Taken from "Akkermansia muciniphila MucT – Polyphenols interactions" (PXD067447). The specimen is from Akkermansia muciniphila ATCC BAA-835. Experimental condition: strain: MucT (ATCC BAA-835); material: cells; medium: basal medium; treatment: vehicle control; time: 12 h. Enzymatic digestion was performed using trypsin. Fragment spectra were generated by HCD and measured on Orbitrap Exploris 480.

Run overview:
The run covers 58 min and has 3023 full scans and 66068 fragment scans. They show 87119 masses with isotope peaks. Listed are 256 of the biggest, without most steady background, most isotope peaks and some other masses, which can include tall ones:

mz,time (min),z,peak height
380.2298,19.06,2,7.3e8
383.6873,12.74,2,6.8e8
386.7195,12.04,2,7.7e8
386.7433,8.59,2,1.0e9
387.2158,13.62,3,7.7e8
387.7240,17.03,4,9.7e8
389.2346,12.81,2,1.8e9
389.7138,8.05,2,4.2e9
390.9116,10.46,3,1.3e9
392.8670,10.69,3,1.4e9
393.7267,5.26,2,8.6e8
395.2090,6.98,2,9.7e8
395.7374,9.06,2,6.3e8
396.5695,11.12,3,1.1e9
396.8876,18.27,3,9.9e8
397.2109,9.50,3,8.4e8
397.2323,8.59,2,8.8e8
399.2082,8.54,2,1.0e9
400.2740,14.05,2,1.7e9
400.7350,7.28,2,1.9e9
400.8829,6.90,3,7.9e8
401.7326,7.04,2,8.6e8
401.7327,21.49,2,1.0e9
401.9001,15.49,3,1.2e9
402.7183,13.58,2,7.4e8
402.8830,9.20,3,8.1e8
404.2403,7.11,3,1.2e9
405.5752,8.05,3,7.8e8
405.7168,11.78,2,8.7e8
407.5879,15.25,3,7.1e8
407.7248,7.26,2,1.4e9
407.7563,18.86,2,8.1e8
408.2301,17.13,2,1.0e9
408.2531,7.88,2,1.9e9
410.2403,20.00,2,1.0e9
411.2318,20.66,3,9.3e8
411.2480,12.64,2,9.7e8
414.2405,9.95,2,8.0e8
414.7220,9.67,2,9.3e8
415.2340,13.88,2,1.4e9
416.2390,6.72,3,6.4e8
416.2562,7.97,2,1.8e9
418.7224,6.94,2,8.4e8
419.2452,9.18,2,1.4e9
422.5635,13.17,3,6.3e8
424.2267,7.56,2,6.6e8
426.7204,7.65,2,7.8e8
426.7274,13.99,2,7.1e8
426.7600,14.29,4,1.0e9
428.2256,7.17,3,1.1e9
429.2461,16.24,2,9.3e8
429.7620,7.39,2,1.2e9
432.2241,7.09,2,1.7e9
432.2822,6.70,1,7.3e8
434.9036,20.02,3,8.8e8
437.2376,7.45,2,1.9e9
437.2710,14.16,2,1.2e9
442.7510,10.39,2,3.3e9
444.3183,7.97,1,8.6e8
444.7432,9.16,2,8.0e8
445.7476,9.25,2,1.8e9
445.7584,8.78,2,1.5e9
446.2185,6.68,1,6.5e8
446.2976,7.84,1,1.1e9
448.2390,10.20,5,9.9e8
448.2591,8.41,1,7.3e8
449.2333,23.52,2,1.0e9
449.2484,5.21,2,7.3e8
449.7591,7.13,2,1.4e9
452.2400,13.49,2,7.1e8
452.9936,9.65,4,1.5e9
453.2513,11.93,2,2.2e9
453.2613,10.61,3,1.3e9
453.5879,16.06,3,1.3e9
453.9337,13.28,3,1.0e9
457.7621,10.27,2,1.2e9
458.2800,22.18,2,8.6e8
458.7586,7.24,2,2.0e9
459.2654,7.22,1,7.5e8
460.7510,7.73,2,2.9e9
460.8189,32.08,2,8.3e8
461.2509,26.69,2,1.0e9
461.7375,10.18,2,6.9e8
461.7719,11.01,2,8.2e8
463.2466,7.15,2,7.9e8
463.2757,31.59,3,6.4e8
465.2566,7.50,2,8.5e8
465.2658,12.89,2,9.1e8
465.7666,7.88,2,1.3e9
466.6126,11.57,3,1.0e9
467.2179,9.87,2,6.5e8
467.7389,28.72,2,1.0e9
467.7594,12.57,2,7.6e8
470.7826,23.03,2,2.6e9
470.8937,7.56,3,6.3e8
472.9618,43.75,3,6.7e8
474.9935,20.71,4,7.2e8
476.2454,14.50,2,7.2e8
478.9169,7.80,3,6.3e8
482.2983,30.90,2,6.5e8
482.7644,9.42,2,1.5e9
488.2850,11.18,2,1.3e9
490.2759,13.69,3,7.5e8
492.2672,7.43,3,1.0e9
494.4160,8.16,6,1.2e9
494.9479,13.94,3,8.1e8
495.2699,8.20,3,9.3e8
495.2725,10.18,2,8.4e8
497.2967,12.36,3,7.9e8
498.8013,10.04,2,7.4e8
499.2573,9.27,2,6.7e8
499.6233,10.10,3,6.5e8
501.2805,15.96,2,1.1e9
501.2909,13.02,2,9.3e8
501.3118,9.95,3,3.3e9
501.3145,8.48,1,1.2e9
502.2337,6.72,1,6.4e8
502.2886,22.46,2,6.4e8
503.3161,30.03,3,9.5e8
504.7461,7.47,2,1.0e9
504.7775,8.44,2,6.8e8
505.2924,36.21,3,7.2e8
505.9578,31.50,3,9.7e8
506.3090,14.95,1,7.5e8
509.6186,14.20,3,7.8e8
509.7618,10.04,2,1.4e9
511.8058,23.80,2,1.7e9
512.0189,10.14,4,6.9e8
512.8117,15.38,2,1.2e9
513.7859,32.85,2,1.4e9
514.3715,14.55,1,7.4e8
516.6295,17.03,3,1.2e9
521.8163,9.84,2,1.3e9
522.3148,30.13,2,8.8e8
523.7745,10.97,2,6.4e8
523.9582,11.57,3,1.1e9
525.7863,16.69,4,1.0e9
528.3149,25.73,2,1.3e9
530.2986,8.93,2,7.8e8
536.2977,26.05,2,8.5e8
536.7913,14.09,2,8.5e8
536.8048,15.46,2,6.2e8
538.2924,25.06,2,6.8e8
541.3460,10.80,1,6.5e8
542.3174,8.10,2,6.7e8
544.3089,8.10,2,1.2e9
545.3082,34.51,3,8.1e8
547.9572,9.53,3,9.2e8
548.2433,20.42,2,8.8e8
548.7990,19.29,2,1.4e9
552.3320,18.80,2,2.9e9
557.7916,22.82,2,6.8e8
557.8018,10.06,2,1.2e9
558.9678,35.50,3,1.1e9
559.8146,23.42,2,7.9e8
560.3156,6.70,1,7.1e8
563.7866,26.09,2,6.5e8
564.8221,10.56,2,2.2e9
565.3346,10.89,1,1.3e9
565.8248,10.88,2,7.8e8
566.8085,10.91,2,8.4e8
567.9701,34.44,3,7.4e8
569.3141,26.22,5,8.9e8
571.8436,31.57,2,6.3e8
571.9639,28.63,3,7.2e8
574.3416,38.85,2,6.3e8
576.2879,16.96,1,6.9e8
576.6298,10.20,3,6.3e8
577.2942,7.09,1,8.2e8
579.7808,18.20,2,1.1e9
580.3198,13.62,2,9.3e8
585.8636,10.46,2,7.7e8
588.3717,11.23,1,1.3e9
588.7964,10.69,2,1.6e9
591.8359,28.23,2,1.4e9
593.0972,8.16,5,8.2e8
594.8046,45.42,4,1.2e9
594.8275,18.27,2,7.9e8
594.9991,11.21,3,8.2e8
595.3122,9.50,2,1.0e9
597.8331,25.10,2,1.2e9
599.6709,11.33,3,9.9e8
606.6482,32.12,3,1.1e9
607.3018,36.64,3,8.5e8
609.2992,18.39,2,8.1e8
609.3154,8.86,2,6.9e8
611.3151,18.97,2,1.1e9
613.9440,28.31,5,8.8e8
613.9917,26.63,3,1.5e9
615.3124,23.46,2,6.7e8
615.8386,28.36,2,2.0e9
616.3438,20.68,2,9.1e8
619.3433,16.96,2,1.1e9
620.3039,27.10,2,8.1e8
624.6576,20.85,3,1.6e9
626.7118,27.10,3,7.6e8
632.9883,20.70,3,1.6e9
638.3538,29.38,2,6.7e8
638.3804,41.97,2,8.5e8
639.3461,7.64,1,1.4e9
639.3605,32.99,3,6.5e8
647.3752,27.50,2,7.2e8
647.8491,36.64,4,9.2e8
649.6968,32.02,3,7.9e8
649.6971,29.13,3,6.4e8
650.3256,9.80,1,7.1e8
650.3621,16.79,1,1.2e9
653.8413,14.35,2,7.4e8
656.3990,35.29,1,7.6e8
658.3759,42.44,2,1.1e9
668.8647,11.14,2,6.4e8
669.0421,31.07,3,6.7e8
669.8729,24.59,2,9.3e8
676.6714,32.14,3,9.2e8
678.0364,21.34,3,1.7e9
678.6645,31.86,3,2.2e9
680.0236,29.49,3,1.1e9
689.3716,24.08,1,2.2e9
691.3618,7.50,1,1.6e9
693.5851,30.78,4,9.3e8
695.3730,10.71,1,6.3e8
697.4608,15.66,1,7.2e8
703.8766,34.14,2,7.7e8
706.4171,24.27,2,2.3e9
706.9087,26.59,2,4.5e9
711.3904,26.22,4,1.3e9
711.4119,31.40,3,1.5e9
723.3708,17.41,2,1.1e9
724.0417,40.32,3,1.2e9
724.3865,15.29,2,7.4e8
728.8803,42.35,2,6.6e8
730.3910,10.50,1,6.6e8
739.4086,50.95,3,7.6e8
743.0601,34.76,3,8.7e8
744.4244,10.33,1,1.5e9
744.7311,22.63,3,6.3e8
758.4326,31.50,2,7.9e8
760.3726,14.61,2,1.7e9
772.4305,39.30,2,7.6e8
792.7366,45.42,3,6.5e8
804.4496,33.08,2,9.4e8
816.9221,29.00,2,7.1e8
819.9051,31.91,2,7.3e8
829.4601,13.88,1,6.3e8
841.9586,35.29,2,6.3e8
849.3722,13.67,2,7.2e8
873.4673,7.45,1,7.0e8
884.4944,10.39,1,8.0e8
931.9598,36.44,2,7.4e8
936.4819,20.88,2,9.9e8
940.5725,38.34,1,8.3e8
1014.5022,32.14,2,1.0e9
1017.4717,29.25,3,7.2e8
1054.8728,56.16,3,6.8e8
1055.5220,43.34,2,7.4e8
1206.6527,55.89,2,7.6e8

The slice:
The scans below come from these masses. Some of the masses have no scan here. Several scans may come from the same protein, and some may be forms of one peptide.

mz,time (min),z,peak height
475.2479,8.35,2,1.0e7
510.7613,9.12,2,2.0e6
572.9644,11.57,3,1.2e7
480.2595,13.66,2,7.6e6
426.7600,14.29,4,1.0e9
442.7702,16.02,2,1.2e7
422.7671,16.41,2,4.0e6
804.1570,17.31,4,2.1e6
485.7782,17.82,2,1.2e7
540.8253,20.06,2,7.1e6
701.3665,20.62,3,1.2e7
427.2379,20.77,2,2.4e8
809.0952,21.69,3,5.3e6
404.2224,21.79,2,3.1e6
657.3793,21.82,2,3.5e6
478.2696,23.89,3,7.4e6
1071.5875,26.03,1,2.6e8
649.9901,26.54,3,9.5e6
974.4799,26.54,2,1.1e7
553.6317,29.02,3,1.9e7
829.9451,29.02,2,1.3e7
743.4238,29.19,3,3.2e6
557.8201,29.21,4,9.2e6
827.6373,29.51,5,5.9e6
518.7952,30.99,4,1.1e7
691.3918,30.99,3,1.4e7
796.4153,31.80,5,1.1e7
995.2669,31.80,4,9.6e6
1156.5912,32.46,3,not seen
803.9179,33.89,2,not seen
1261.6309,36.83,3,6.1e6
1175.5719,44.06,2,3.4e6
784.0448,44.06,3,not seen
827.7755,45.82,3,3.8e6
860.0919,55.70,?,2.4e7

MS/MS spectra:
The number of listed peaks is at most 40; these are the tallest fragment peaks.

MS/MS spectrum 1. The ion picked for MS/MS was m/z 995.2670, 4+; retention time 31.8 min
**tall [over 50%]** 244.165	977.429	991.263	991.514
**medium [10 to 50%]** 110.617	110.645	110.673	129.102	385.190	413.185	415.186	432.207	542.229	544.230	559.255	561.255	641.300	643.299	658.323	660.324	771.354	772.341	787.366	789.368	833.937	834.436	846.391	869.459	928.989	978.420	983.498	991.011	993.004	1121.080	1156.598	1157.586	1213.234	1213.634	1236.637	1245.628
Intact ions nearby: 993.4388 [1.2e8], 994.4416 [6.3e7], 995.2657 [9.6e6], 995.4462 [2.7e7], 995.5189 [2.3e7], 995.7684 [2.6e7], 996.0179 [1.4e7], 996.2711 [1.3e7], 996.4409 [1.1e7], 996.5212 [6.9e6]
Ions assigned: y2 244.165, p-17^4 M+1 991.263, p-17^4 M+2 991.514, p-17^4 991.011, b34^3 1245.628, y23^2 1156.598, b13^2 M+1 834.436, b14^2 869.459, b8 983.498, b13^2 833.937, y19^2 928.989, y22^2 1121.080, y1-18 129.102
Leading candidate: QLNRENLDQWQKLAQQQAAASSSSGLELERPASVPK
Estimated probability: 60%
Other candidates: none
From: Tetratricopeptide TPR_2 repeat protein (Amuc_1943, B2UNP0), if the peptide is right

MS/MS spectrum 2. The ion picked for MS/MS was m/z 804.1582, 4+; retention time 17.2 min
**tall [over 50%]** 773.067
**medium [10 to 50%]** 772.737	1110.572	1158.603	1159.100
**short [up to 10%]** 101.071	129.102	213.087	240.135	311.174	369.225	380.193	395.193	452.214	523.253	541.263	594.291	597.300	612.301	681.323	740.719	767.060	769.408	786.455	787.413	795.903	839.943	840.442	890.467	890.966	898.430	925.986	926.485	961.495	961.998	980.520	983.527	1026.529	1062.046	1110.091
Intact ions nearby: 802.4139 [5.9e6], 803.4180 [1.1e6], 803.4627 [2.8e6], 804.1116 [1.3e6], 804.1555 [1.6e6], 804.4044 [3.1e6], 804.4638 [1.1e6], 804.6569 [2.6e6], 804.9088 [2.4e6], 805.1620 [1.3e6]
Ions assigned: y22^2 M+1 1159.100, y22^3 772.737, y22^2 1158.603, y16^2 M+1 890.966, y17^2 M+1 926.485, b6-18 523.253, b5-18 452.214, b10 898.430, internal APAA 311.174, y8 980.520, b7-18 594.291, y3 369.225, internal PPAE 395.193, y17^2 925.986, b8-18 681.323, b6 541.263, Q immonium 101.071, y16^2 890.467, y15^2 M+1 840.442, internal APA 240.135, b2-18 213.087, b7 612.301, y15^2 839.943
Leading candidate: ETAPAAASAQPPAEAATAATETPKPEKQEPPR
Estimated probability: 90%
Other candidates: none
From: Tetratricopeptide TPR_2 repeat protein (Amuc_1943, B2UNP0)

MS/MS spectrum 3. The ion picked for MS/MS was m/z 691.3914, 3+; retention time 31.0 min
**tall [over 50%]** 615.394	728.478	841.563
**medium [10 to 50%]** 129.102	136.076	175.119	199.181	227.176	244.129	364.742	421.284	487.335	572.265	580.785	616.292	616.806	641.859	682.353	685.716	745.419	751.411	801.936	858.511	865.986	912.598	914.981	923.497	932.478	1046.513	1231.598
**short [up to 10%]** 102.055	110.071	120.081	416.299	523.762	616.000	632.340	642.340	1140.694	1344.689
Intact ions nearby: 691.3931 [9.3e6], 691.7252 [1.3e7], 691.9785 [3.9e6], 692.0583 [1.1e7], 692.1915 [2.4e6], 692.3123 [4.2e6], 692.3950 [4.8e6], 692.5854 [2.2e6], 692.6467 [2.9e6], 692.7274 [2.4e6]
Ions assigned: y6 728.478, y5 615.394, y7 841.563, a2 199.181, y16^2 923.497, b10^2 580.785, y4 487.335, y1 175.119, y14^2 801.936, y8 912.598, b2 227.176, p-17^3 685.716, b11 1231.598, y6^2 364.742, y13^2 751.411, b8 932.478, internal DK 244.129, y7^2 421.284, b9 1046.513, y16-17^2 914.981, y15^2 865.986, b10-17^2 572.265, y16^3 616.000, y3 416.299, y10 1140.694, b12 1344.689, b9^2 523.762, E immonium 102.055
Leading candidate: LLDKTTMENNALIQALKR
Estimated probability: 99%
Other candidates: none
From: Tetratricopeptide TPR_2 repeat protein (Amuc_1943, B2UNP0)

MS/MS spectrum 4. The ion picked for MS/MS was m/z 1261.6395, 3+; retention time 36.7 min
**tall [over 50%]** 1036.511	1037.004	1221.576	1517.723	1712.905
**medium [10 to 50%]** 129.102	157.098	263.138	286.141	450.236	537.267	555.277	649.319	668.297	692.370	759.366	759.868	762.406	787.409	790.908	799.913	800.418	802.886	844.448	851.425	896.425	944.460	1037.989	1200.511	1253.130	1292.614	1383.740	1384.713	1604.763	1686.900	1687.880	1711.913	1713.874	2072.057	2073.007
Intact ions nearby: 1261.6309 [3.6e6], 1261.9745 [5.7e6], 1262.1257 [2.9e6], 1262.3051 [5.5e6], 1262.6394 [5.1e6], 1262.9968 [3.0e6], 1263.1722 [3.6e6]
Ions assigned: y20^2 M+1 1037.004, y10 1221.576, y14 1517.723, b16 M+1 1712.905, y20^2 1036.511, b16 1711.913, b15-18^2 790.908, y14^2 M+1 759.868, y14^2 759.366, b15^2 M+1 800.418, y18^2 944.460, internal PSPSVS 555.277, b15^2 799.913, y15 1604.763, y11 1292.614, a2 129.102, b7 787.409, y7 896.425, y5 668.297, b3 286.141, b13 1383.740, b2 157.098, b13^2 692.370, y15^2 802.886
Leading candidate: GVEFPTRPGESLINTIPSPSVSPGAAPEVVESNYER
Estimated probability: 90%
Other candidates: none
From: Tetratricopeptide TPR_2 repeat protein (Amuc_1943, B2UNP0)

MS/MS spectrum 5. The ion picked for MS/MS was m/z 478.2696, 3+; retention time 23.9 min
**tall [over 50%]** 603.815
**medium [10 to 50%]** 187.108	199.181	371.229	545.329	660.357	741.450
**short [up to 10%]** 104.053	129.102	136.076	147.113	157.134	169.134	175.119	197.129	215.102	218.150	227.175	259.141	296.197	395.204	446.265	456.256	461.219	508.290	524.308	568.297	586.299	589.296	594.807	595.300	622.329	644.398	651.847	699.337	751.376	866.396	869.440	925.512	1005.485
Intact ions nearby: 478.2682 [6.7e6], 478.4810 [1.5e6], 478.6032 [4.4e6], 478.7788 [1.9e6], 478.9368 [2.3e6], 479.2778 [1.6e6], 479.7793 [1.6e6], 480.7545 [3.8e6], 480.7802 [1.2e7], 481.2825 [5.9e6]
Ions assigned: y10^2 603.815, y11^2 660.357, a2 199.181, y9^2 568.297, y1 175.119, y3 395.204, b2 227.175, y10-17^2 595.300, y7 866.396, y8-17 1005.485, Y immonium 136.076, y5 622.329, y10-18^2 594.807, y6 751.376, b8 925.512, internal AIRD 456.256, y11-17^2 651.847, y4 508.290
Leading candidate: LIAIRDENIGYR
Estimated probability: 99%
Other candidates: none
From: Tetratricopeptide TPR_2 repeat protein (Amuc_1943, B2UNP0)

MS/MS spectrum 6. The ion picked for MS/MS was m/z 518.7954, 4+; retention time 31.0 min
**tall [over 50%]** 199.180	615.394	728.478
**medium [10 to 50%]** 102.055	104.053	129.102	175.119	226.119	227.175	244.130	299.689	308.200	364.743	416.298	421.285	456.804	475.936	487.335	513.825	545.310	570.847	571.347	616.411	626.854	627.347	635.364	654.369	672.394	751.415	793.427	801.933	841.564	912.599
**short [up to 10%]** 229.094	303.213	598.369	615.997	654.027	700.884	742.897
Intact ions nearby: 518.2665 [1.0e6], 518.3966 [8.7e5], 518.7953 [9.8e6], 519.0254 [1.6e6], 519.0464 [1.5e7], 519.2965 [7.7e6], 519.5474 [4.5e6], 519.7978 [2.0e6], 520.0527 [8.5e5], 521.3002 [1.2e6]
The same neutral mass as scan 3, at another charge and at about the same time. Shared peaks include scan 3's y6, y6^2, y7, y7^2, y8, y13^2, y14^2 and y16^3.
Ions assigned: y5 615.394, y6 728.478, a2 199.180, y7 841.564, y4 487.335, y6^2 364.743, y7^2 421.285, y8^2 456.804, y1 175.119, b2 227.175, M immonium 104.053, y14^2 801.933, y9^2 513.825, y11-17^2 626.854, internal DK 244.130, y8 912.599, E immonium 102.055, y3 416.298, b6 672.394, b5 571.347, y10^2 570.847, y13^2 751.415, b14^2 793.427, y11^2 635.364, y5^2 308.200, y5-17^2 299.689, y16^3 615.997, y5-17 598.369, internal NN 229.094, y12^2 700.884, y2 303.213, y13-17^2 742.897
Leading candidate: LLDKTTMENNALIQALKR
Estimated probability: 99%
Other candidates: none
From: Tetratricopeptide TPR_2 repeat protein (Amuc_1943, B2UNP0)

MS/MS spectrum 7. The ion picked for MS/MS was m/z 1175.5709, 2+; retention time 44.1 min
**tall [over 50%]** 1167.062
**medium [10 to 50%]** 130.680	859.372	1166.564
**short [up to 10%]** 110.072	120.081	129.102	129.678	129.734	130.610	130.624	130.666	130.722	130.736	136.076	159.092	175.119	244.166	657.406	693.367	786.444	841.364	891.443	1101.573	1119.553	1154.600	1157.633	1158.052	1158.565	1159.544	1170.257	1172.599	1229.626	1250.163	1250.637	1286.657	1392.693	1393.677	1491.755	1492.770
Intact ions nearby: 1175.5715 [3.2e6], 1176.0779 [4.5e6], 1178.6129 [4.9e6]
Ions assigned: p-17^2 1167.062, p-18^2 1166.564, b7 859.372, y12 M+1 1492.770, y1 175.119, y12 1491.755, y6 786.444, y5 657.406, y10 1229.626, y8 1101.573, y9-18 1154.600, W immonium 159.092, y9 1172.599, y11 1392.693, Y immonium 136.076, b7-18 841.364
Leading candidate: QREAMQDVYGAWEELQQLR
Estimated probability: 90%
Other candidates: none
From: Tetratricopeptide repeat protein (Amuc_0965, B2UQR2)

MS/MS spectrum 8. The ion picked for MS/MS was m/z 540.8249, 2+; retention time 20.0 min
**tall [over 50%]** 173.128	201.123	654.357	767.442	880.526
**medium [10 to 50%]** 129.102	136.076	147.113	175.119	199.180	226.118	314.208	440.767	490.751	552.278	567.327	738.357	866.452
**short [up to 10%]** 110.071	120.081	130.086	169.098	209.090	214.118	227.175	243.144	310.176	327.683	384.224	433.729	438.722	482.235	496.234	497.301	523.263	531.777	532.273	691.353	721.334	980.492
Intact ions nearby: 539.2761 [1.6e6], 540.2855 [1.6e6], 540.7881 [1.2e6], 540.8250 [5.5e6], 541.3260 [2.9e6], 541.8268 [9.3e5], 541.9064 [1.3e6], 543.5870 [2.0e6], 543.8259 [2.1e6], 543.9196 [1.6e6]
Ions assigned: y5 654.357, y6 767.442, a2 173.128, y7 880.526, b2 201.123, b3 314.208, y7^2 440.767, y1 175.119, internal LL-28 199.180, y4 567.327, Y immonium 136.076, y6^2 384.224, internal LL 227.175, y5^2 327.683
Leading candidate: SLLISTYKR
Estimated probability: 99%
Other candidates: none
From: Tetratricopeptide TPR_2 repeat protein (Amuc_1943, B2UNP0)

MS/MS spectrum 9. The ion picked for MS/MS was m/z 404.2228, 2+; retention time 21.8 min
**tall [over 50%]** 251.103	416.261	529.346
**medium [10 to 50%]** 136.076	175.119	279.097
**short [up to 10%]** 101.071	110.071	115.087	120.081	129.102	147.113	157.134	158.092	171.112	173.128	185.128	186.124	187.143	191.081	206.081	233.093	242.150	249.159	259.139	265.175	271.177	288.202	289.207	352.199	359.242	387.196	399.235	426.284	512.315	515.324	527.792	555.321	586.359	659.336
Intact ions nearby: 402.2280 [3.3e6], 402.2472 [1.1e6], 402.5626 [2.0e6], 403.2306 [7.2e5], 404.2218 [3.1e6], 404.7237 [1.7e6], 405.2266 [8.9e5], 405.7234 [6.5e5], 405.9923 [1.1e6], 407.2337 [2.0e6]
Ions assigned: y4 416.261, a2 251.103, y5 529.346, b2 279.097, y1 175.119, Y immonium 136.076, y2-17 271.177, y3 359.242, y4-17 399.235, y2 288.202, internal IGA 242.150, y1-17 158.092, y5-17 512.315, y5^2 265.175, internal AI-28 157.134, internal IG 171.112, internal AI 185.128
Leading candidate: DYIGAIR
Estimated probability: 99%
Other candidates: none
From: Tetratricopeptide TPR_2 repeat protein (Amuc_1943, B2UNP0)

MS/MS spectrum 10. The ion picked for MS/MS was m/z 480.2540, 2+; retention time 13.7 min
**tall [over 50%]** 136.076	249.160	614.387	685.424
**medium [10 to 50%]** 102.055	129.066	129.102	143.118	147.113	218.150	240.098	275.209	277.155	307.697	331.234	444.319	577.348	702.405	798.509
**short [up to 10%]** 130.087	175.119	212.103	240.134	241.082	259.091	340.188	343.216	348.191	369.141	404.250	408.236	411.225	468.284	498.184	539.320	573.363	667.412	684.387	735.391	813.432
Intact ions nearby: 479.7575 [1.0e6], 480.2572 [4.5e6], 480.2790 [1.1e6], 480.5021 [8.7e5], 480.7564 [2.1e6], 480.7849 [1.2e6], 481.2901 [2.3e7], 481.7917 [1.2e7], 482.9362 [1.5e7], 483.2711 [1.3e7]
Ions assigned: y1-18 129.102, y6 702.405, b2-18 240.098, y2 218.150, y3 331.234, y1 147.113, y4 444.319, a1 102.055, y5 573.363, y7-17 813.432, y6-18 684.387, b3-18 369.141, b4-18 498.184, y1-17 130.087, b2-17 241.082
Leading candidate: EQEEILAK
Estimated probability: 90%
Other candidates: none
From: Tetratricopeptide TPR_2 repeat protein (Amuc_1943, B2UNP0)

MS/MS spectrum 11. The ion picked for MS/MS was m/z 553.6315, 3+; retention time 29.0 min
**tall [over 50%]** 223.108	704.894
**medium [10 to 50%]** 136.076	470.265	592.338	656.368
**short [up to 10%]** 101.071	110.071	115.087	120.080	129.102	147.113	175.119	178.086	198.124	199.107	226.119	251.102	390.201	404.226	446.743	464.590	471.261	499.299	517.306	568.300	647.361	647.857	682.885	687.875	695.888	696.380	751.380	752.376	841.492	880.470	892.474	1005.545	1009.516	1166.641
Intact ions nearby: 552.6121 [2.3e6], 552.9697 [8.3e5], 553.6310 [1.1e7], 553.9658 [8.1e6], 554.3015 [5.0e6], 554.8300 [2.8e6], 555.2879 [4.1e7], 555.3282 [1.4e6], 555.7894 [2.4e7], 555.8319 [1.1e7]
Ions assigned: y11^2 704.894, a2 223.108, y11^3 470.265, y10^2 656.368, y9^2 592.338, Y immonium 136.076, internal PQ 226.119, y10-17^2 647.857, y7 841.492, b2 251.102, y11-17^2 696.380, y3 404.226, y1 175.119, y8^2 499.299, internal PQ-28 198.124, y4 517.306, internal PQWR 568.300, y10-18^2 647.361, y9-17 1166.641, y11-18^2 695.888, Q immonium 101.071
Leading candidate: SYPQWRPNLLQTR
Estimated probability: 99%
Other candidates: none
From: Tetratricopeptide TPR_2 repeat protein (Amuc_1943, B2UNP0)

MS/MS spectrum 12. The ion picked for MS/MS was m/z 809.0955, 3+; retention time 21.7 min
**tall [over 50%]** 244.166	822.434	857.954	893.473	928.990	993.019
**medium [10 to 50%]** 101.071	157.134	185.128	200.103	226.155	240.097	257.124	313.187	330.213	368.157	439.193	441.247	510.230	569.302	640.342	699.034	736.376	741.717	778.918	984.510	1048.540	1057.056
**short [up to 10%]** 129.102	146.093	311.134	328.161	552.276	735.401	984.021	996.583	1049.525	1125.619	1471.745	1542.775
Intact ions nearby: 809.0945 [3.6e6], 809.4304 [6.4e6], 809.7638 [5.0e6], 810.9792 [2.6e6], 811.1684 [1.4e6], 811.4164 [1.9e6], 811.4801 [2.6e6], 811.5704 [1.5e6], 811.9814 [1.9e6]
Ions assigned: y19^2 928.990, y18^2 893.473, y2 244.166, y17^2 857.954, y16^2 822.434, y20^2 993.019, Q immonium 101.071, y21^2 1057.056, internal QQ 257.124, b3 313.187, y21-17^2 1048.540, y20-17^2 984.510, y15^2 778.918, b4 441.247, b2 185.128, b5 569.302, a2 157.134, b6 640.342, internal AQ 200.103, y2-18 226.155, y9 996.583, y1-18 129.102, b16 1542.775, internal AQQ 328.161, y10 1125.619, b5-17 552.276, y14^2 735.401, y20-18^2 984.021
Leading candidate: LAQQQAAASSSSGLELERPASVPK
Estimated probability: 99%
Other candidates: none
From: Tetratricopeptide TPR_2 repeat protein (Amuc_1943, B2UNP0)

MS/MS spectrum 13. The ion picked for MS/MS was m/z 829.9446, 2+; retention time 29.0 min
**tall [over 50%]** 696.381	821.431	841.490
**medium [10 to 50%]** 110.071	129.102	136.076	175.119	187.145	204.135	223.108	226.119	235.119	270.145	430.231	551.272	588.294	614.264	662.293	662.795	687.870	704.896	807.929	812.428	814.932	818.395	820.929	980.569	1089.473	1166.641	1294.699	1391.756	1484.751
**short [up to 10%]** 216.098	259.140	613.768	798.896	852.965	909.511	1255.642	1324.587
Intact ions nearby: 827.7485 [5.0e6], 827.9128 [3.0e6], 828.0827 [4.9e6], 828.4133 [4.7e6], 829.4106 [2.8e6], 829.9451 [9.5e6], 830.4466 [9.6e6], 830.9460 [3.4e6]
Same neutral mass as scan 11, in a different charge state and at about the same time. Recurring here: that scan's y1, y7 and y11^2.
Ions assigned: y11-17^2 696.381, y7 841.490, p-17^2 821.431, y1 175.119, a2 223.108, y11^2 704.896, internal PQ 226.119, y9-17 1166.641, b5 662.293, b6 818.395, p-18^2 820.929, y11-17 1391.756, y8-17 980.569, Y immonium 136.076, y10-17 1294.699, y2-17 259.140
Leading candidate: SYPQWRPNLLQTR
Estimated probability: 90%
Other candidates: none
From: Tetratricopeptide TPR_2 repeat protein (Amuc_1943, B2UNP0)

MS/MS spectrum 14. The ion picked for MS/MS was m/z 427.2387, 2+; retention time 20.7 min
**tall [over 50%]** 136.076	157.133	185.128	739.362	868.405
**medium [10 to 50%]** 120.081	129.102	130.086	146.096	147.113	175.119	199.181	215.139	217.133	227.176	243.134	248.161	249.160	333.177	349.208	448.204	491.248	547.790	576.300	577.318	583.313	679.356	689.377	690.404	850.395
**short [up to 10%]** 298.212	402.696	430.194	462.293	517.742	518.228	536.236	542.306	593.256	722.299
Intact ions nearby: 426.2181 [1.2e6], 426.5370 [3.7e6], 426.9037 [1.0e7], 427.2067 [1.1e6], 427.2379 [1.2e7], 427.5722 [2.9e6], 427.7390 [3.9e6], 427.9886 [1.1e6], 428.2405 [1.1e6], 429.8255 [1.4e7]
Ions assigned: Y immonium 136.076, y5 577.318, y1-18 129.102, a2 249.160, y6 690.404, y1 147.113, y1-17 130.086, y3 349.208, y2 248.161, y4 462.293
Leading candidate: YLDLTTK
Estimated probability: 99%
Other candidates: none
From: Tetratricopeptide repeat protein (Amuc_0965, B2UQR2)
Probable second peptide in the scan: IALIEYKDGEK (3+), giving b2 185.128, b3 298.212, y3 333.177, y4 448.204, y5 576.300, y6 739.362, y7 868.405

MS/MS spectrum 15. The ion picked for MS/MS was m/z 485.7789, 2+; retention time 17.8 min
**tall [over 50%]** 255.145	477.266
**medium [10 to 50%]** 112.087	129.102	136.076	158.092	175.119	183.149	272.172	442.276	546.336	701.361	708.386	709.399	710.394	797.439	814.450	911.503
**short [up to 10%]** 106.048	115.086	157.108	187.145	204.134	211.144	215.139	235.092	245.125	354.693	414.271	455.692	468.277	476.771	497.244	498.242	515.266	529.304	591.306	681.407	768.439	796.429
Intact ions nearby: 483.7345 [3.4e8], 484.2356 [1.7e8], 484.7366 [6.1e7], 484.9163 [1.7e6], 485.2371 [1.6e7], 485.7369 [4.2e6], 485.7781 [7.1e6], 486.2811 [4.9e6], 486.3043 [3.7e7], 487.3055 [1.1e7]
Ions assigned: p-17^2 477.266, y1 175.119, y6 814.450, Y immonium 136.076, y5 701.361, b4 546.336, b5 709.399, y1-17 158.092, R-17 immonium 112.087, p-18^2 476.771, y2-17 245.125, a6 768.439, a5 681.407, y1-18 157.108, b4-17 529.304, b6 796.429
Leading candidate: RLYLYSR
Estimated probability: 99%
Other candidates: none
From: Tetratricopeptide repeat protein (Amuc_0965, B2UQR2)

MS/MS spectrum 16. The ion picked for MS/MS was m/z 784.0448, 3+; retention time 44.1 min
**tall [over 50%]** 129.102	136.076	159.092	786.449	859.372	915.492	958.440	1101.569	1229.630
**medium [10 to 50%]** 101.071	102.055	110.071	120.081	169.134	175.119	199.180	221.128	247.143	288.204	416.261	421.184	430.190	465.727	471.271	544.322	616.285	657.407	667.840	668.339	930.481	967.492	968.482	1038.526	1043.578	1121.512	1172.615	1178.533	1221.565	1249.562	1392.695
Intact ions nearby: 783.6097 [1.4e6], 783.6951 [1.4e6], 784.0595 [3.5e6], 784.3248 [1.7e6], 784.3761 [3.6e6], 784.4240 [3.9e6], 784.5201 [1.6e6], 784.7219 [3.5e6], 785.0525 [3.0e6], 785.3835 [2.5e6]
Same neutral mass as scan 7, in a different charge state and at about the same time. Recurring here: scan 7's b7, y1, y5, y6, y8, y9, y10 and y11.
Ions assigned: y7 915.492, Y immonium 136.076, b7 859.372, y6 786.449, W immonium 159.092, y8 1101.569, y10 1229.630, b8 958.440, b11 1249.562, y4 544.322, b7^2 430.190, y1 175.119, y5 657.407, y3 416.261, y11 1392.695, a1 101.071, b9 1121.512, y2 288.204, b5 616.285, E immonium 102.055, b7-18^2 421.184, y9 1172.615, a11 1221.565, b10 1178.533
Leading candidate: QREAMQDVYGAWEELQQLR
Estimated probability: 99%
Other candidates: none
From: Tetratricopeptide repeat protein (Amuc_0965, B2UQR2)

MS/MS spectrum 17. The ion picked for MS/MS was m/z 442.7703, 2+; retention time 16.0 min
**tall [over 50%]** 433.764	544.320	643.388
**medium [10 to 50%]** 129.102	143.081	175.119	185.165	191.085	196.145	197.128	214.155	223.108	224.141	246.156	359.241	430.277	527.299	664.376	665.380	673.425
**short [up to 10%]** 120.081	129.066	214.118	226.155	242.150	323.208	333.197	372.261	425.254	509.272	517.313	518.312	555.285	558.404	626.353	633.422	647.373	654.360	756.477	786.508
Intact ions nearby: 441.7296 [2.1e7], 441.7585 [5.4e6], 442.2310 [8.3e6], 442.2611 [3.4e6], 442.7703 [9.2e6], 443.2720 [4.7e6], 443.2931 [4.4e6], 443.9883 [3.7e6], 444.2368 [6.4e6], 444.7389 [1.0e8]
Ions assigned: y6 643.388, p-18^2 433.764, y5 544.320, a2 214.155, y4 430.277, y3 359.241, b2-18 224.141, y2 246.156, y1 175.119, y5-17 527.299, y7 756.477, b2 242.150, internal VN 214.118, b5-17 509.272, b3-18 323.208
Leading candidate: QIVNAIAR
Estimated probability: 99%
Other candidates: none
From: Tetratricopeptide TPR_2 repeat protein (Amuc_1943, B2UNP0)

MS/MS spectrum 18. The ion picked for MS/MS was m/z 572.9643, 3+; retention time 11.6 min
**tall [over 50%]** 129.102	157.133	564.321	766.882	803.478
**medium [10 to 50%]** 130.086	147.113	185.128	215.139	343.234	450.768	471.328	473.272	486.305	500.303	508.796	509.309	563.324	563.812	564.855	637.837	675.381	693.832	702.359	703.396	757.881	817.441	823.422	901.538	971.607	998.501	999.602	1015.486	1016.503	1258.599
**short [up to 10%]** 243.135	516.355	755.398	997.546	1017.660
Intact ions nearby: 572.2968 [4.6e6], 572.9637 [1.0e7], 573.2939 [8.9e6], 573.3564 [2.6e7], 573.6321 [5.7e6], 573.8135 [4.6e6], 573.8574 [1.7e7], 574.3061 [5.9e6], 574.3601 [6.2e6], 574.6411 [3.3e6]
Ions assigned: y13^2 766.882, y1-18 129.102, a2 157.133, y1 147.113, y12^2 702.359, y1-17 130.086, y13-18^2 757.881, b2 185.128, y14^2 823.422, y11^2 637.837
Leading candidate: ALEEAREESADLKQK
Estimated probability: 99%
Other candidates: none
From: Tetratricopeptide TPR_2 repeat protein (Amuc_1943, B2UNP0)
Probable second peptide in the scan: IYRLEKPVK (2+), giving y3 343.234, y4 471.328, b5 675.381, b6 803.478, b8 999.602

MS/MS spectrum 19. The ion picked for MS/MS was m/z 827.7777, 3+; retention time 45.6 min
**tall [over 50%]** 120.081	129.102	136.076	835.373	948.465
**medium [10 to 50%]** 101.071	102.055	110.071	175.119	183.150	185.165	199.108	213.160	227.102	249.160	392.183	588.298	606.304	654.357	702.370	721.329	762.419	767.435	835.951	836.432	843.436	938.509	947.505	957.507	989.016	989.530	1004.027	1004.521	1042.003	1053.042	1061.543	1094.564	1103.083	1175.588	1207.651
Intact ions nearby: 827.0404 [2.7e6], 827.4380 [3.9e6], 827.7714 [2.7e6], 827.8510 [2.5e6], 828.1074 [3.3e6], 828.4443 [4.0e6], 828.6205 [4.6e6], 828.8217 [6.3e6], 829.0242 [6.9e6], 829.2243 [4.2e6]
Ions assigned: y7 835.373, y8 948.465, Y immonium 136.076, a2 249.160, y10 1175.588, b3 392.183, b5 606.304, y20^2 1103.083, internal LV-28 185.165, b13-17^2 702.370, internal LV 213.160, y9 1061.543, b10 1094.564, b11 1207.651, y18^2 989.016, b17^2 938.509, y6 721.329, y1 175.119, y10^2 588.298, E immonium 102.055, b14^2 767.435
Leading candidate: YLDLTTKASTLVNLLNDAEKCR
Estimated probability: 99%
Other candidates: none
From: Tetratricopeptide repeat protein (Amuc_0965, B2UQR2)

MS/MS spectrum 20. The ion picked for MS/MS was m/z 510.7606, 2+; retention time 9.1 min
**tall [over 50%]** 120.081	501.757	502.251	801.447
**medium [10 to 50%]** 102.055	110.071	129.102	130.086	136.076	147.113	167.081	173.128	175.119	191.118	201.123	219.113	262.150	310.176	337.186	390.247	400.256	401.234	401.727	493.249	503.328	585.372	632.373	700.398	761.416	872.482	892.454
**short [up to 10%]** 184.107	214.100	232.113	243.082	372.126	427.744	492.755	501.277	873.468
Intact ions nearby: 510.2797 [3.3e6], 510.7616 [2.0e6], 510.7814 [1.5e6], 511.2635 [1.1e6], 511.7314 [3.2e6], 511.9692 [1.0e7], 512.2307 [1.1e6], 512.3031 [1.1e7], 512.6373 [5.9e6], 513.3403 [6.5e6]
Ions assigned: p-18^2 501.757, p-17^2 502.251, y6 761.416, y5 632.373, y4 503.328, y3 390.247, y2 262.150, y1 175.119, E immonium 102.055, y7 892.454, b3-17 372.126, a2 232.113, b2-17 243.082
Leading candidate: QMEELKSR
Estimated probability: 99%
Other candidates: none
From: Tetratricopeptide TPR_2 repeat protein (Amuc_1943, B2UNP0)

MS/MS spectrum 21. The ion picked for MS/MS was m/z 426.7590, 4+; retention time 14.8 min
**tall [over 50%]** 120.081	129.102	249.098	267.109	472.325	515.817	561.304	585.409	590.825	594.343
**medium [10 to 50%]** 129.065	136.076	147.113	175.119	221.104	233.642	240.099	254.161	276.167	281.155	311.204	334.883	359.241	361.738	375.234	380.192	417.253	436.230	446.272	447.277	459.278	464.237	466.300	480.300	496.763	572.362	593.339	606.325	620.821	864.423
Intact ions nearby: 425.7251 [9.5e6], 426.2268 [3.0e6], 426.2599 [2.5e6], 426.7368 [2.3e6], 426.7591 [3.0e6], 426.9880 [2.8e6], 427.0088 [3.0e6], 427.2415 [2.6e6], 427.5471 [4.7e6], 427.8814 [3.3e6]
Ions assigned: b9^2 515.817, y1-18 129.102, y5 561.304, b2 254.161, b10^2 572.362, y1 147.113, y5^2 281.155, Y immonium 136.076, b8^2 480.300
Leading candidate: RPRPKPNIALPPGYK
Estimated probability: 90%
Other candidates: none
From: Tetratricopeptide TPR_2 repeat protein (Amuc_1943, B2UNP0)
Probable second peptide in the scan: EHILLAR (2+), giving y1 175.119, b2 267.109, y3 359.241, b3 380.192, y4 472.325, y5 585.409

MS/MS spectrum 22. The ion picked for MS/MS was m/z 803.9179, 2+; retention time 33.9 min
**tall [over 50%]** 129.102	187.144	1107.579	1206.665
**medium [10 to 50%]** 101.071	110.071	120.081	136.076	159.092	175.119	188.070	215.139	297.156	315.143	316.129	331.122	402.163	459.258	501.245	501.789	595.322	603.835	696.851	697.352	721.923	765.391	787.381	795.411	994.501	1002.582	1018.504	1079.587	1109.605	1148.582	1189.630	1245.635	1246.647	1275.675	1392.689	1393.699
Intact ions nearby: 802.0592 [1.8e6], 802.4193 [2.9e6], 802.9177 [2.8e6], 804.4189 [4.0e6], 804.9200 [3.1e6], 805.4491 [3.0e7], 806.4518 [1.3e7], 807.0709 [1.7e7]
Ions assigned: no assignments
Leading candidate: unidentified
Part of the spectrum fits: ADSGAPPLRELPAQW (2+), giving b4 331.122, b5 402.163, y4 501.245, b10 994.501, b11 1107.579, y9 1109.605, y10 1206.665, b13 1275.675

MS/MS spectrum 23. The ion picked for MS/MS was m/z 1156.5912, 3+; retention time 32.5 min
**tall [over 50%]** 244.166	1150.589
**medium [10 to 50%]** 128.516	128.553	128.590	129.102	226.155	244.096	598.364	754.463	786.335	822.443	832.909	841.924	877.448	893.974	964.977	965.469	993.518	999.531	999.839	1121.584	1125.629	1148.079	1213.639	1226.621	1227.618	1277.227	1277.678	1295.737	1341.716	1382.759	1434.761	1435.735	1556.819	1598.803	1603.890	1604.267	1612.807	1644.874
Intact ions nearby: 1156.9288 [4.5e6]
Relative to scan 12, this peptide measures about 1042.49 Da heavier. Recurring here: that scan's y2, y10 and y16^2.
Ions assigned: p-18^3 1150.589, y2 244.166, b30^2 1612.807, y24^2 1213.639, y26^2 1341.716, y25^2 1277.678, y27^2 1434.761, b26^2 1435.735, b10 M+1 1227.618, y15 1556.819, b30-17^2 1604.267, y22^2 1121.584, y2-18 226.155, b10 1226.621, y6 598.364, y7 754.463, y20^2 993.518, y23-18^2 1148.079, y16^2 822.443, b2 244.096, b14^2 841.924, b6 786.335, y12 1295.737, y1-18 129.102, b14-18^2 832.909, y13 1382.759, b15^2 877.448, y10 1125.629
Leading candidate: ENLDQWQKLAQQQ[Deamidated]AAASSSSGLELERPASVPK
Estimated probability: 70%
Other candidates: ENLDQWQKLAQ[Deamidated]QQAAASSSSGLELERPASVPK - 10%; ENLDQWQKLAQQ[Deamidated]QAAASSSSGLELERPASVPK - 10%
Too few site-determining ions to place the modification firmly.
From: Tetratricopeptide TPR_2 repeat protein (Amuc_1943, B2UNP0)

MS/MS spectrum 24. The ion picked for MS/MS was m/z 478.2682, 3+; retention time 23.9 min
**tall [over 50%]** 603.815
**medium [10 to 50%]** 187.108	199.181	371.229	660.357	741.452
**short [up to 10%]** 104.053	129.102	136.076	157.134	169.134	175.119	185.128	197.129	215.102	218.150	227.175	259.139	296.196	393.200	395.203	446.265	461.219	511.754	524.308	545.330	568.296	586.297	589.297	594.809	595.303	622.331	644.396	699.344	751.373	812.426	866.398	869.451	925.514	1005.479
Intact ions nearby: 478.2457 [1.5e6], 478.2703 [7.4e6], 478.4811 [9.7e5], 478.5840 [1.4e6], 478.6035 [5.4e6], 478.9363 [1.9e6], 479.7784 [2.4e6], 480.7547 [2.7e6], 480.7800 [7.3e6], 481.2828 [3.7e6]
The same precursor as scan 5 and at about the same time. The peaks in common include scan 5's y1, y3, y5, y6, y7, y9^2, y10^2 and y11^2.
Ions assigned: y10^2 603.815, y11^2 660.357, a2 199.181, y9^2 568.296, y1 175.119, y10-17^2 595.303, y3 395.203, b2 227.175, y8-17 1005.479, y7 866.398, internal IA-28 157.134, Y immonium 136.076, y8^2 511.754, y5 622.331, y6 751.373, b8 925.514, y10-18^2 594.809, internal IA 185.128
Leading candidate: LIAIRDENIGYR
Estimated probability: 99%
Other candidates: none
From: Tetratricopeptide TPR_2 repeat protein (Amuc_1943, B2UNP0)

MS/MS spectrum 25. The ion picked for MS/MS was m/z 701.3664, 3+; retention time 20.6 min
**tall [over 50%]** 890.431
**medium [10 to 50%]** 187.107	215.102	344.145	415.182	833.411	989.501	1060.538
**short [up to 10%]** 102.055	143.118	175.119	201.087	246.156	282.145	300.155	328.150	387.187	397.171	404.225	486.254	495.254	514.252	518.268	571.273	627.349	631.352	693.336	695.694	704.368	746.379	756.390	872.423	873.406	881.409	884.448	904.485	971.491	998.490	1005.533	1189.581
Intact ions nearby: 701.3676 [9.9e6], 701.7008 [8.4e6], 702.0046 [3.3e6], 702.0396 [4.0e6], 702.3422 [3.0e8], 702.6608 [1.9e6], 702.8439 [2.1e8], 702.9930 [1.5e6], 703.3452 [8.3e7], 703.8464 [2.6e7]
Ions assigned: y9 1005.533, y8 904.485, b8 998.490, y6 704.368, b6 756.390, y1 175.119, b7 884.448, b5 627.349, E immonium 102.055, y2 246.156, p-17^3 695.694
Leading candidate: RVEELEQNVTSLSQDKAR
Estimated probability: 90%
Other candidates: none
From: Tetratricopeptide TPR_2 repeat protein (Amuc_1943, B2UNP0)
Probable second peptide in the scan: DVEAVGSDINSAAR (2+), giving b2 215.102, b3 344.145, y4 404.225, b4 415.182, b5 514.252, y5 518.268, b6 571.273, y6 631.352, y7 746.379, y8 833.411, y9 890.431, y10 989.501, y11 1060.538, y12 1189.581

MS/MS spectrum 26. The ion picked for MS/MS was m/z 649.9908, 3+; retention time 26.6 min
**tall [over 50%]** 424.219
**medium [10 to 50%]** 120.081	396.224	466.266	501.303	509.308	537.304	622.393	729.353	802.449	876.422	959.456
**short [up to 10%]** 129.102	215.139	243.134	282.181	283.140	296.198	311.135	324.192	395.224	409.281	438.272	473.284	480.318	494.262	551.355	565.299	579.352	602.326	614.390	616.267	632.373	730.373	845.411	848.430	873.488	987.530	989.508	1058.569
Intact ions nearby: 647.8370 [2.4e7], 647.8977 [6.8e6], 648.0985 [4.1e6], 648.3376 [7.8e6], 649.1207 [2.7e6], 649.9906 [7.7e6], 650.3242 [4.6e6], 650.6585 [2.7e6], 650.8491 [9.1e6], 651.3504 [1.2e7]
Ions assigned: b7 876.422, b6 729.353, y8 959.456, F immonium 120.081, b5 616.267, y5 602.326, y4 473.284, y7 845.411, a7 848.430, b8 989.508
Leading candidate: SRDQELFINDQELNAR
Estimated probability: 99%
Other candidates: none
From: Tetratricopeptide repeat protein (Amuc_0965, B2UQR2)
Probable second peptide in the scan: ELANAGMIPGVTK (2+), giving b2 243.134, y5 501.303, y6 614.390, y8 802.449, y9 873.488, y10 987.530, y11 1058.569

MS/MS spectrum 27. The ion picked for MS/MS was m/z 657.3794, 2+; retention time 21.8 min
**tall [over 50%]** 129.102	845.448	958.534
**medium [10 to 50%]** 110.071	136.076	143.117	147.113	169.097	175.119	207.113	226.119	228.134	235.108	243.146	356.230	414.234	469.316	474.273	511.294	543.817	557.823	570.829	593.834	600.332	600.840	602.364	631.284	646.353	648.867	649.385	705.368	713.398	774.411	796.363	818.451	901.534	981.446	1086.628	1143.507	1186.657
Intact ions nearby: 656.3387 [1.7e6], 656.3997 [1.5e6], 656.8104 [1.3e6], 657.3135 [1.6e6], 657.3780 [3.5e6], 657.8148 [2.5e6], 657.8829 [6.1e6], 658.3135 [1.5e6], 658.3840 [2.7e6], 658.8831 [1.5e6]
Ions assigned: y8 845.448, y9 958.534, p-17^2 648.867, y7 774.411, y10^2 543.817, y11^2 600.840, y6 646.353, b4 469.316, y1 175.119, b3 356.230, y10 1086.628, b2 228.134
Leading candidate: INKLAQALSAER
Estimated probability: 99%
Other candidates: none
From: Tetratricopeptide TPR_2 repeat protein (Amuc_1943, B2UNP0)

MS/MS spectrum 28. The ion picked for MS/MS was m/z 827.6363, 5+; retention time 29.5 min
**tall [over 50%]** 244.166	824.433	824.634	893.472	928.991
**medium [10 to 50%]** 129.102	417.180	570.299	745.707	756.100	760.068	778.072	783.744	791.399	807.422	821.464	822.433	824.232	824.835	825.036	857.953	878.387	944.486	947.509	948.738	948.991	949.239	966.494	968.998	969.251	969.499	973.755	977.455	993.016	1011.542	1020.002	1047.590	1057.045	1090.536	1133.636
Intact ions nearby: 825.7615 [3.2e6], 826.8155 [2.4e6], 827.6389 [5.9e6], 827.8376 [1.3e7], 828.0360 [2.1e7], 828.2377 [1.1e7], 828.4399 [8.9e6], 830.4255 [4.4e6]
Relative to scan 12, this peptide measures about 1708.88 Da heavier. Shared peaks include that scan's y2, y16^2, y17^2, y18^2, y19^2, y20^2 and y21^2.
Ions assigned: y2 244.166, p-17^5 M+1 824.433, p-17^5 M+2 824.634, y18^2 893.472, y19^2 928.991, p-17^5 824.232, p-17^5 M+3 824.835, y16^2 822.433, b12^2 791.399, y17^2 857.953, b9^2 570.299, y1-18 129.102, y20^2 993.016, b15^2 947.509, b19^3 783.744, b16^2 1011.542, b18^3 760.068, b20^3 807.422, y21^2 1057.045
Leading candidate: RQLNRENLDQWQKLAQQQAAASSSSGLELERPASVPK
Estimated probability: 90%
Other candidates: none
From: Tetratricopeptide TPR_2 repeat protein (Amuc_1943, B2UNP0)

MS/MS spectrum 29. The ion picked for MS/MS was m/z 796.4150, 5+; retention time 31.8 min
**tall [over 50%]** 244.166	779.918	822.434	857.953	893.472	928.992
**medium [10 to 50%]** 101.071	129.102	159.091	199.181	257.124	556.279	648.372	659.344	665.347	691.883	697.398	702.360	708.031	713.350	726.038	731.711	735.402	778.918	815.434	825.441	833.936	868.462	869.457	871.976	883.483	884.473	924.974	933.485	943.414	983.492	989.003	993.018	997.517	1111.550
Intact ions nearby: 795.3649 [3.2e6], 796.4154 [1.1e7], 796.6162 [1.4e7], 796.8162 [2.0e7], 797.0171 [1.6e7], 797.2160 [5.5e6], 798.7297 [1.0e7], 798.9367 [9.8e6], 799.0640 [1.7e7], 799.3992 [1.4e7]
Compared with scan 28, the neutral mass is about 156.11 Da lighter. The peaks in common include that scan's y2, y16^2, y17^2, y18^2, y19^2 and y20^2. Shifted by that mass, divided by the ion's charge: that scan's b12^2 to 713.350 (b11^2 here), b15^2 to 869.457 (b14^2 here), b16^2 to 933.485 (b15^2 here), b18^3 to 708.031 (b17^3 here), b19^3 to 731.711 (b18^3 here).
Ions assigned: y18^2 893.472, y16^2 822.434, y17^2 857.953, y2 244.166, y19^2 928.992, y15^2 778.918, a1 101.071, b15^2 933.485, b14^2 869.457, b18^3 731.711, y14^2 735.402, b16^2 997.517, b16^3 665.347, b8 983.492, b9 1111.550, b17^3 708.031, y1-18 129.102, W immonium 159.091, y20^2 993.018, y13^2 691.883, b9^2 556.279, b13^2 833.936, b15-17^2 924.974, y18-18^2 884.473, internal QQ 257.124, b16-17^2 989.003, b11^2 713.350, b7 868.462, y12^2 648.372
Leading candidate: QLNRENLDQWQKLAQQQAAASSSSGLELERPASVPK
Estimated probability: 99%
Other candidates: none
From: Tetratricopeptide TPR_2 repeat protein (Amuc_1943, B2UNP0)

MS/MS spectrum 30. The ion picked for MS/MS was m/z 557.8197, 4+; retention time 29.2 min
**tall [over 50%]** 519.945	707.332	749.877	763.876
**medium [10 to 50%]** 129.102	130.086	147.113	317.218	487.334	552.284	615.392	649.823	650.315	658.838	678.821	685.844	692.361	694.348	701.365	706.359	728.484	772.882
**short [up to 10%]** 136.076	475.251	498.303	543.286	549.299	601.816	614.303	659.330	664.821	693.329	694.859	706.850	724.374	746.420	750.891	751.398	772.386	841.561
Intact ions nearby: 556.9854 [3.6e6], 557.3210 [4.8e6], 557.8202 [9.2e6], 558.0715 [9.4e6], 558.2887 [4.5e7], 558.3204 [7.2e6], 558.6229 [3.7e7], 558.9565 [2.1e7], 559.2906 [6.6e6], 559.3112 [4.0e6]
Relative to scan 6, this peptide measures about 156.10 Da heavier. The peaks in common include scan 6's y4, y5, y6, y7 and y13^2.
Ions assigned: y5 615.392, y6 728.484, y4 487.334, b11^2 658.838, b12^2 694.348, b11-18^2 649.823, y12-17^2 692.361, b12-17^2 685.844, b11-17^2 650.315, y13^2 751.398, b13^2 750.891, b10^2 601.816, b4 498.303, y7 841.561
Leading candidate: RLLDKTTMENNALIQALKR
Estimated probability: 90%
Other candidates: none
From: Tetratricopeptide TPR_2 repeat protein (Amuc_1943, B2UNP0)

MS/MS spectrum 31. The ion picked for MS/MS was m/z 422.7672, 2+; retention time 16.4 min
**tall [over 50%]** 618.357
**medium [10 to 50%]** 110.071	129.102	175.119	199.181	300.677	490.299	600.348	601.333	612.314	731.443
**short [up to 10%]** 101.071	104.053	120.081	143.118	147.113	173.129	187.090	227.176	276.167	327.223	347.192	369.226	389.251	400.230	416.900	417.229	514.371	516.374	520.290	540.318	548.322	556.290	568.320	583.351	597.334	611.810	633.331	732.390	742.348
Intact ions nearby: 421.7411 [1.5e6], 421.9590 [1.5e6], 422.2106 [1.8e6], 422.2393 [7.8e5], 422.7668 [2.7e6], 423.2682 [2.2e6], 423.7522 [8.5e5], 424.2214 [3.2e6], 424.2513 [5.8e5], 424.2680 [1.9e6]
Ions assigned: y5 618.357, a2 199.181, y4 490.299, y1 175.119, y5-17 601.333, y5-18^2 300.677, y6 731.443, y5-18 600.348, b2 227.176, Q immonium 101.071, y3 389.251, y2 276.167
Leading candidate: LIQTLTR
Estimated probability: 99%
Other candidates: none
From: Tetratricopeptide TPR_2 repeat protein (Amuc_1943, B2UNP0)

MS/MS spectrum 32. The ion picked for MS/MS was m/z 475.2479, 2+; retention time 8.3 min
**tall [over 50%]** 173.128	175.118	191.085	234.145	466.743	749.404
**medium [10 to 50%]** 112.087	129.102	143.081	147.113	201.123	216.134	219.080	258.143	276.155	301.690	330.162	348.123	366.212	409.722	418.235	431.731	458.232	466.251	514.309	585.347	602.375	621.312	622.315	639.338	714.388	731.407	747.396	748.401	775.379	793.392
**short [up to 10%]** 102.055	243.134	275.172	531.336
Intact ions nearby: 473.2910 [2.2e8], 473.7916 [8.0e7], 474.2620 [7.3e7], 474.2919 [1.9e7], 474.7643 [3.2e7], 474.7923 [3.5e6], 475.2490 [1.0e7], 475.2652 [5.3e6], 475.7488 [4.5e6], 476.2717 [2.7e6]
Ions assigned: a2 191.085, y1 175.118, y6-17 714.388, b2 219.080, y6 731.407, y5^2 301.690, b7 775.379, y5-17 585.347, b3 348.123, y6^2 366.212, y7^2 431.731, R-17 immonium 112.087, y4-17 514.309, y5 602.375, y4 531.336, E immonium 102.055
Leading candidate: SMEATVRR
Estimated probability: 99%
Other candidates: none
From: Tetratricopeptide TPR_2 repeat protein (Amuc_1943, B2UNP0)

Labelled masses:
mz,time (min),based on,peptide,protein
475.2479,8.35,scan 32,SMEATVRR,Tetratricopeptide TPR_2 repeat protein (B2UNP0)
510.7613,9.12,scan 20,QMEELKSR,Tetratricopeptide TPR_2 repeat protein (B2UNP0)
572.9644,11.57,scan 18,ALEEAREESADLKQK,Tetratricopeptide TPR_2 repeat protein (B2UNP0)
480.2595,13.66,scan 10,EQEEILAK,Tetratricopeptide TPR_2 repeat protein (B2UNP0)
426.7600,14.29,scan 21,RPRPKPNIALPPGYK,Tetratricopeptide TPR_2 repeat protein (B2UNP0)
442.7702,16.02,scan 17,QIVNAIAR,Tetratricopeptide TPR_2 repeat protein (B2UNP0)
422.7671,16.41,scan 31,LIQTLTR,Tetratricopeptide TPR_2 repeat protein (B2UNP0)
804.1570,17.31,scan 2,ETAPAAASAQPPAEAATAATETPKPEKQEPPR,Tetratricopeptide TPR_2 repeat protein (B2UNP0)
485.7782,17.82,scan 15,RLYLYSR,Tetratricopeptide repeat protein (B2UQR2)
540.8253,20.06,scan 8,SLLISTYKR,Tetratricopeptide TPR_2 repeat protein (B2UNP0)
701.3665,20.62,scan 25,RVEELEQNVTSLSQDKAR,Tetratricopeptide TPR_2 repeat protein (B2UNP0)
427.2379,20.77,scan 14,YLDLTTK,Tetratricopeptide repeat protein (B2UQR2)
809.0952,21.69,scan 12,LAQQQAAASSSSGLELERPASVPK,Tetratricopeptide TPR_2 repeat protein (B2UNP0)
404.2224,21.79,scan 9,DYIGAIR,Tetratricopeptide TPR_2 repeat protein (B2UNP0)
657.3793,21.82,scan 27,INKLAQALSAER,Tetratricopeptide TPR_2 repeat protein (B2UNP0)
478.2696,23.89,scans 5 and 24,LIAIRDENIGYR,Tetratricopeptide TPR_2 repeat protein (B2UNP0)
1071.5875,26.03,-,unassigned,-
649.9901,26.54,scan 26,SRDQELFINDQELNAR,Tetratricopeptide repeat protein (B2UQR2)
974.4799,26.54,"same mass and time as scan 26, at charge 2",SRDQELFINDQELNAR,Tetratricopeptide repeat protein (B2UQR2)
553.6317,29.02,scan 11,SYPQWRPNLLQTR,Tetratricopeptide TPR_2 repeat protein (B2UNP0)
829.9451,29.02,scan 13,SYPQWRPNLLQTR,Tetratricopeptide TPR_2 repeat protein (B2UNP0)
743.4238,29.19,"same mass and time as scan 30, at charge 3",RLLDKTTMENNALIQALKR,Tetratricopeptide TPR_2 repeat protein (B2UNP0)
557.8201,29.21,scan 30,RLLDKTTMENNALIQALKR,Tetratricopeptide TPR_2 repeat protein (B2UNP0)
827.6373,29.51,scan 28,RQLNRENLDQWQKLAQQQAAASSSSGLELERPASVPK,Tetratricopeptide TPR_2 repeat protein (B2UNP0)
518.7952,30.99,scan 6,LLDKTTMENNALIQALKR,Tetratricopeptide TPR_2 repeat protein (B2UNP0)
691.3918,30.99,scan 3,LLDKTTMENNALIQALKR,Tetratricopeptide TPR_2 repeat protein (B2UNP0)
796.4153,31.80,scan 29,QLNRENLDQWQKLAQQQAAASSSSGLELERPASVPK,Tetratricopeptide TPR_2 repeat protein (B2UNP0)
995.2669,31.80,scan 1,QLNRENLDQWQKLAQQQAAASSSSGLELERPASVPK (uncertain),"Tetratricopeptide TPR_2 repeat protein (B2UNP0), if the peptide is right"
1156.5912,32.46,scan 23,ENLDQWQKLAQQQ[Deamidated]AAASSSSGLELERPASVPK (site uncertain),Tetratricopeptide TPR_2 repeat protein (B2UNP0)
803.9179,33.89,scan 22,unassigned,-
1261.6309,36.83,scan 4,GVEFPTRPGESLINTIPSPSVSPGAAPEVVESNYER,Tetratricopeptide TPR_2 repeat protein (B2UNP0)
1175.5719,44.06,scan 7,QREAMQDVYGAWEELQQLR,Tetratricopeptide repeat protein (B2UQR2)
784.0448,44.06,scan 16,QREAMQDVYGAWEELQQLR,Tetratricopeptide repeat protein (B2UQR2)
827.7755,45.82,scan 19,YLDLTTKASTLVNLLNDAEKCR,Tetratricopeptide repeat protein (B2UQR2)
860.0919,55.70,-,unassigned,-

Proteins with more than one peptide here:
- Scans 2, 3, 4, 5, 6, 8, 9, 10, 11, 12, 13, 17, 18, 20, 21, 23, 24, 25, 27, 28, 29, 30, 31 and 32: 21 peptides of Tetratricopeptide TPR_2 repeat protein (Amuc_1943, B2UNP0). These scans cover residues 65-71, 86-186, 189-207, 211-218, 250-274, 363-389, 445-453, 482-489, 505-516, 571-578, 604-611 and 877-908 of its 917 residues. Scan 1 may belong here too.
- Scans 7, 14, 15, 16, 19 and 26: 5 peptides of Tetratricopeptide repeat protein (Amuc_0965, B2UQR2). These scans cover residues 528-584 and 601-607 of its 624 residues.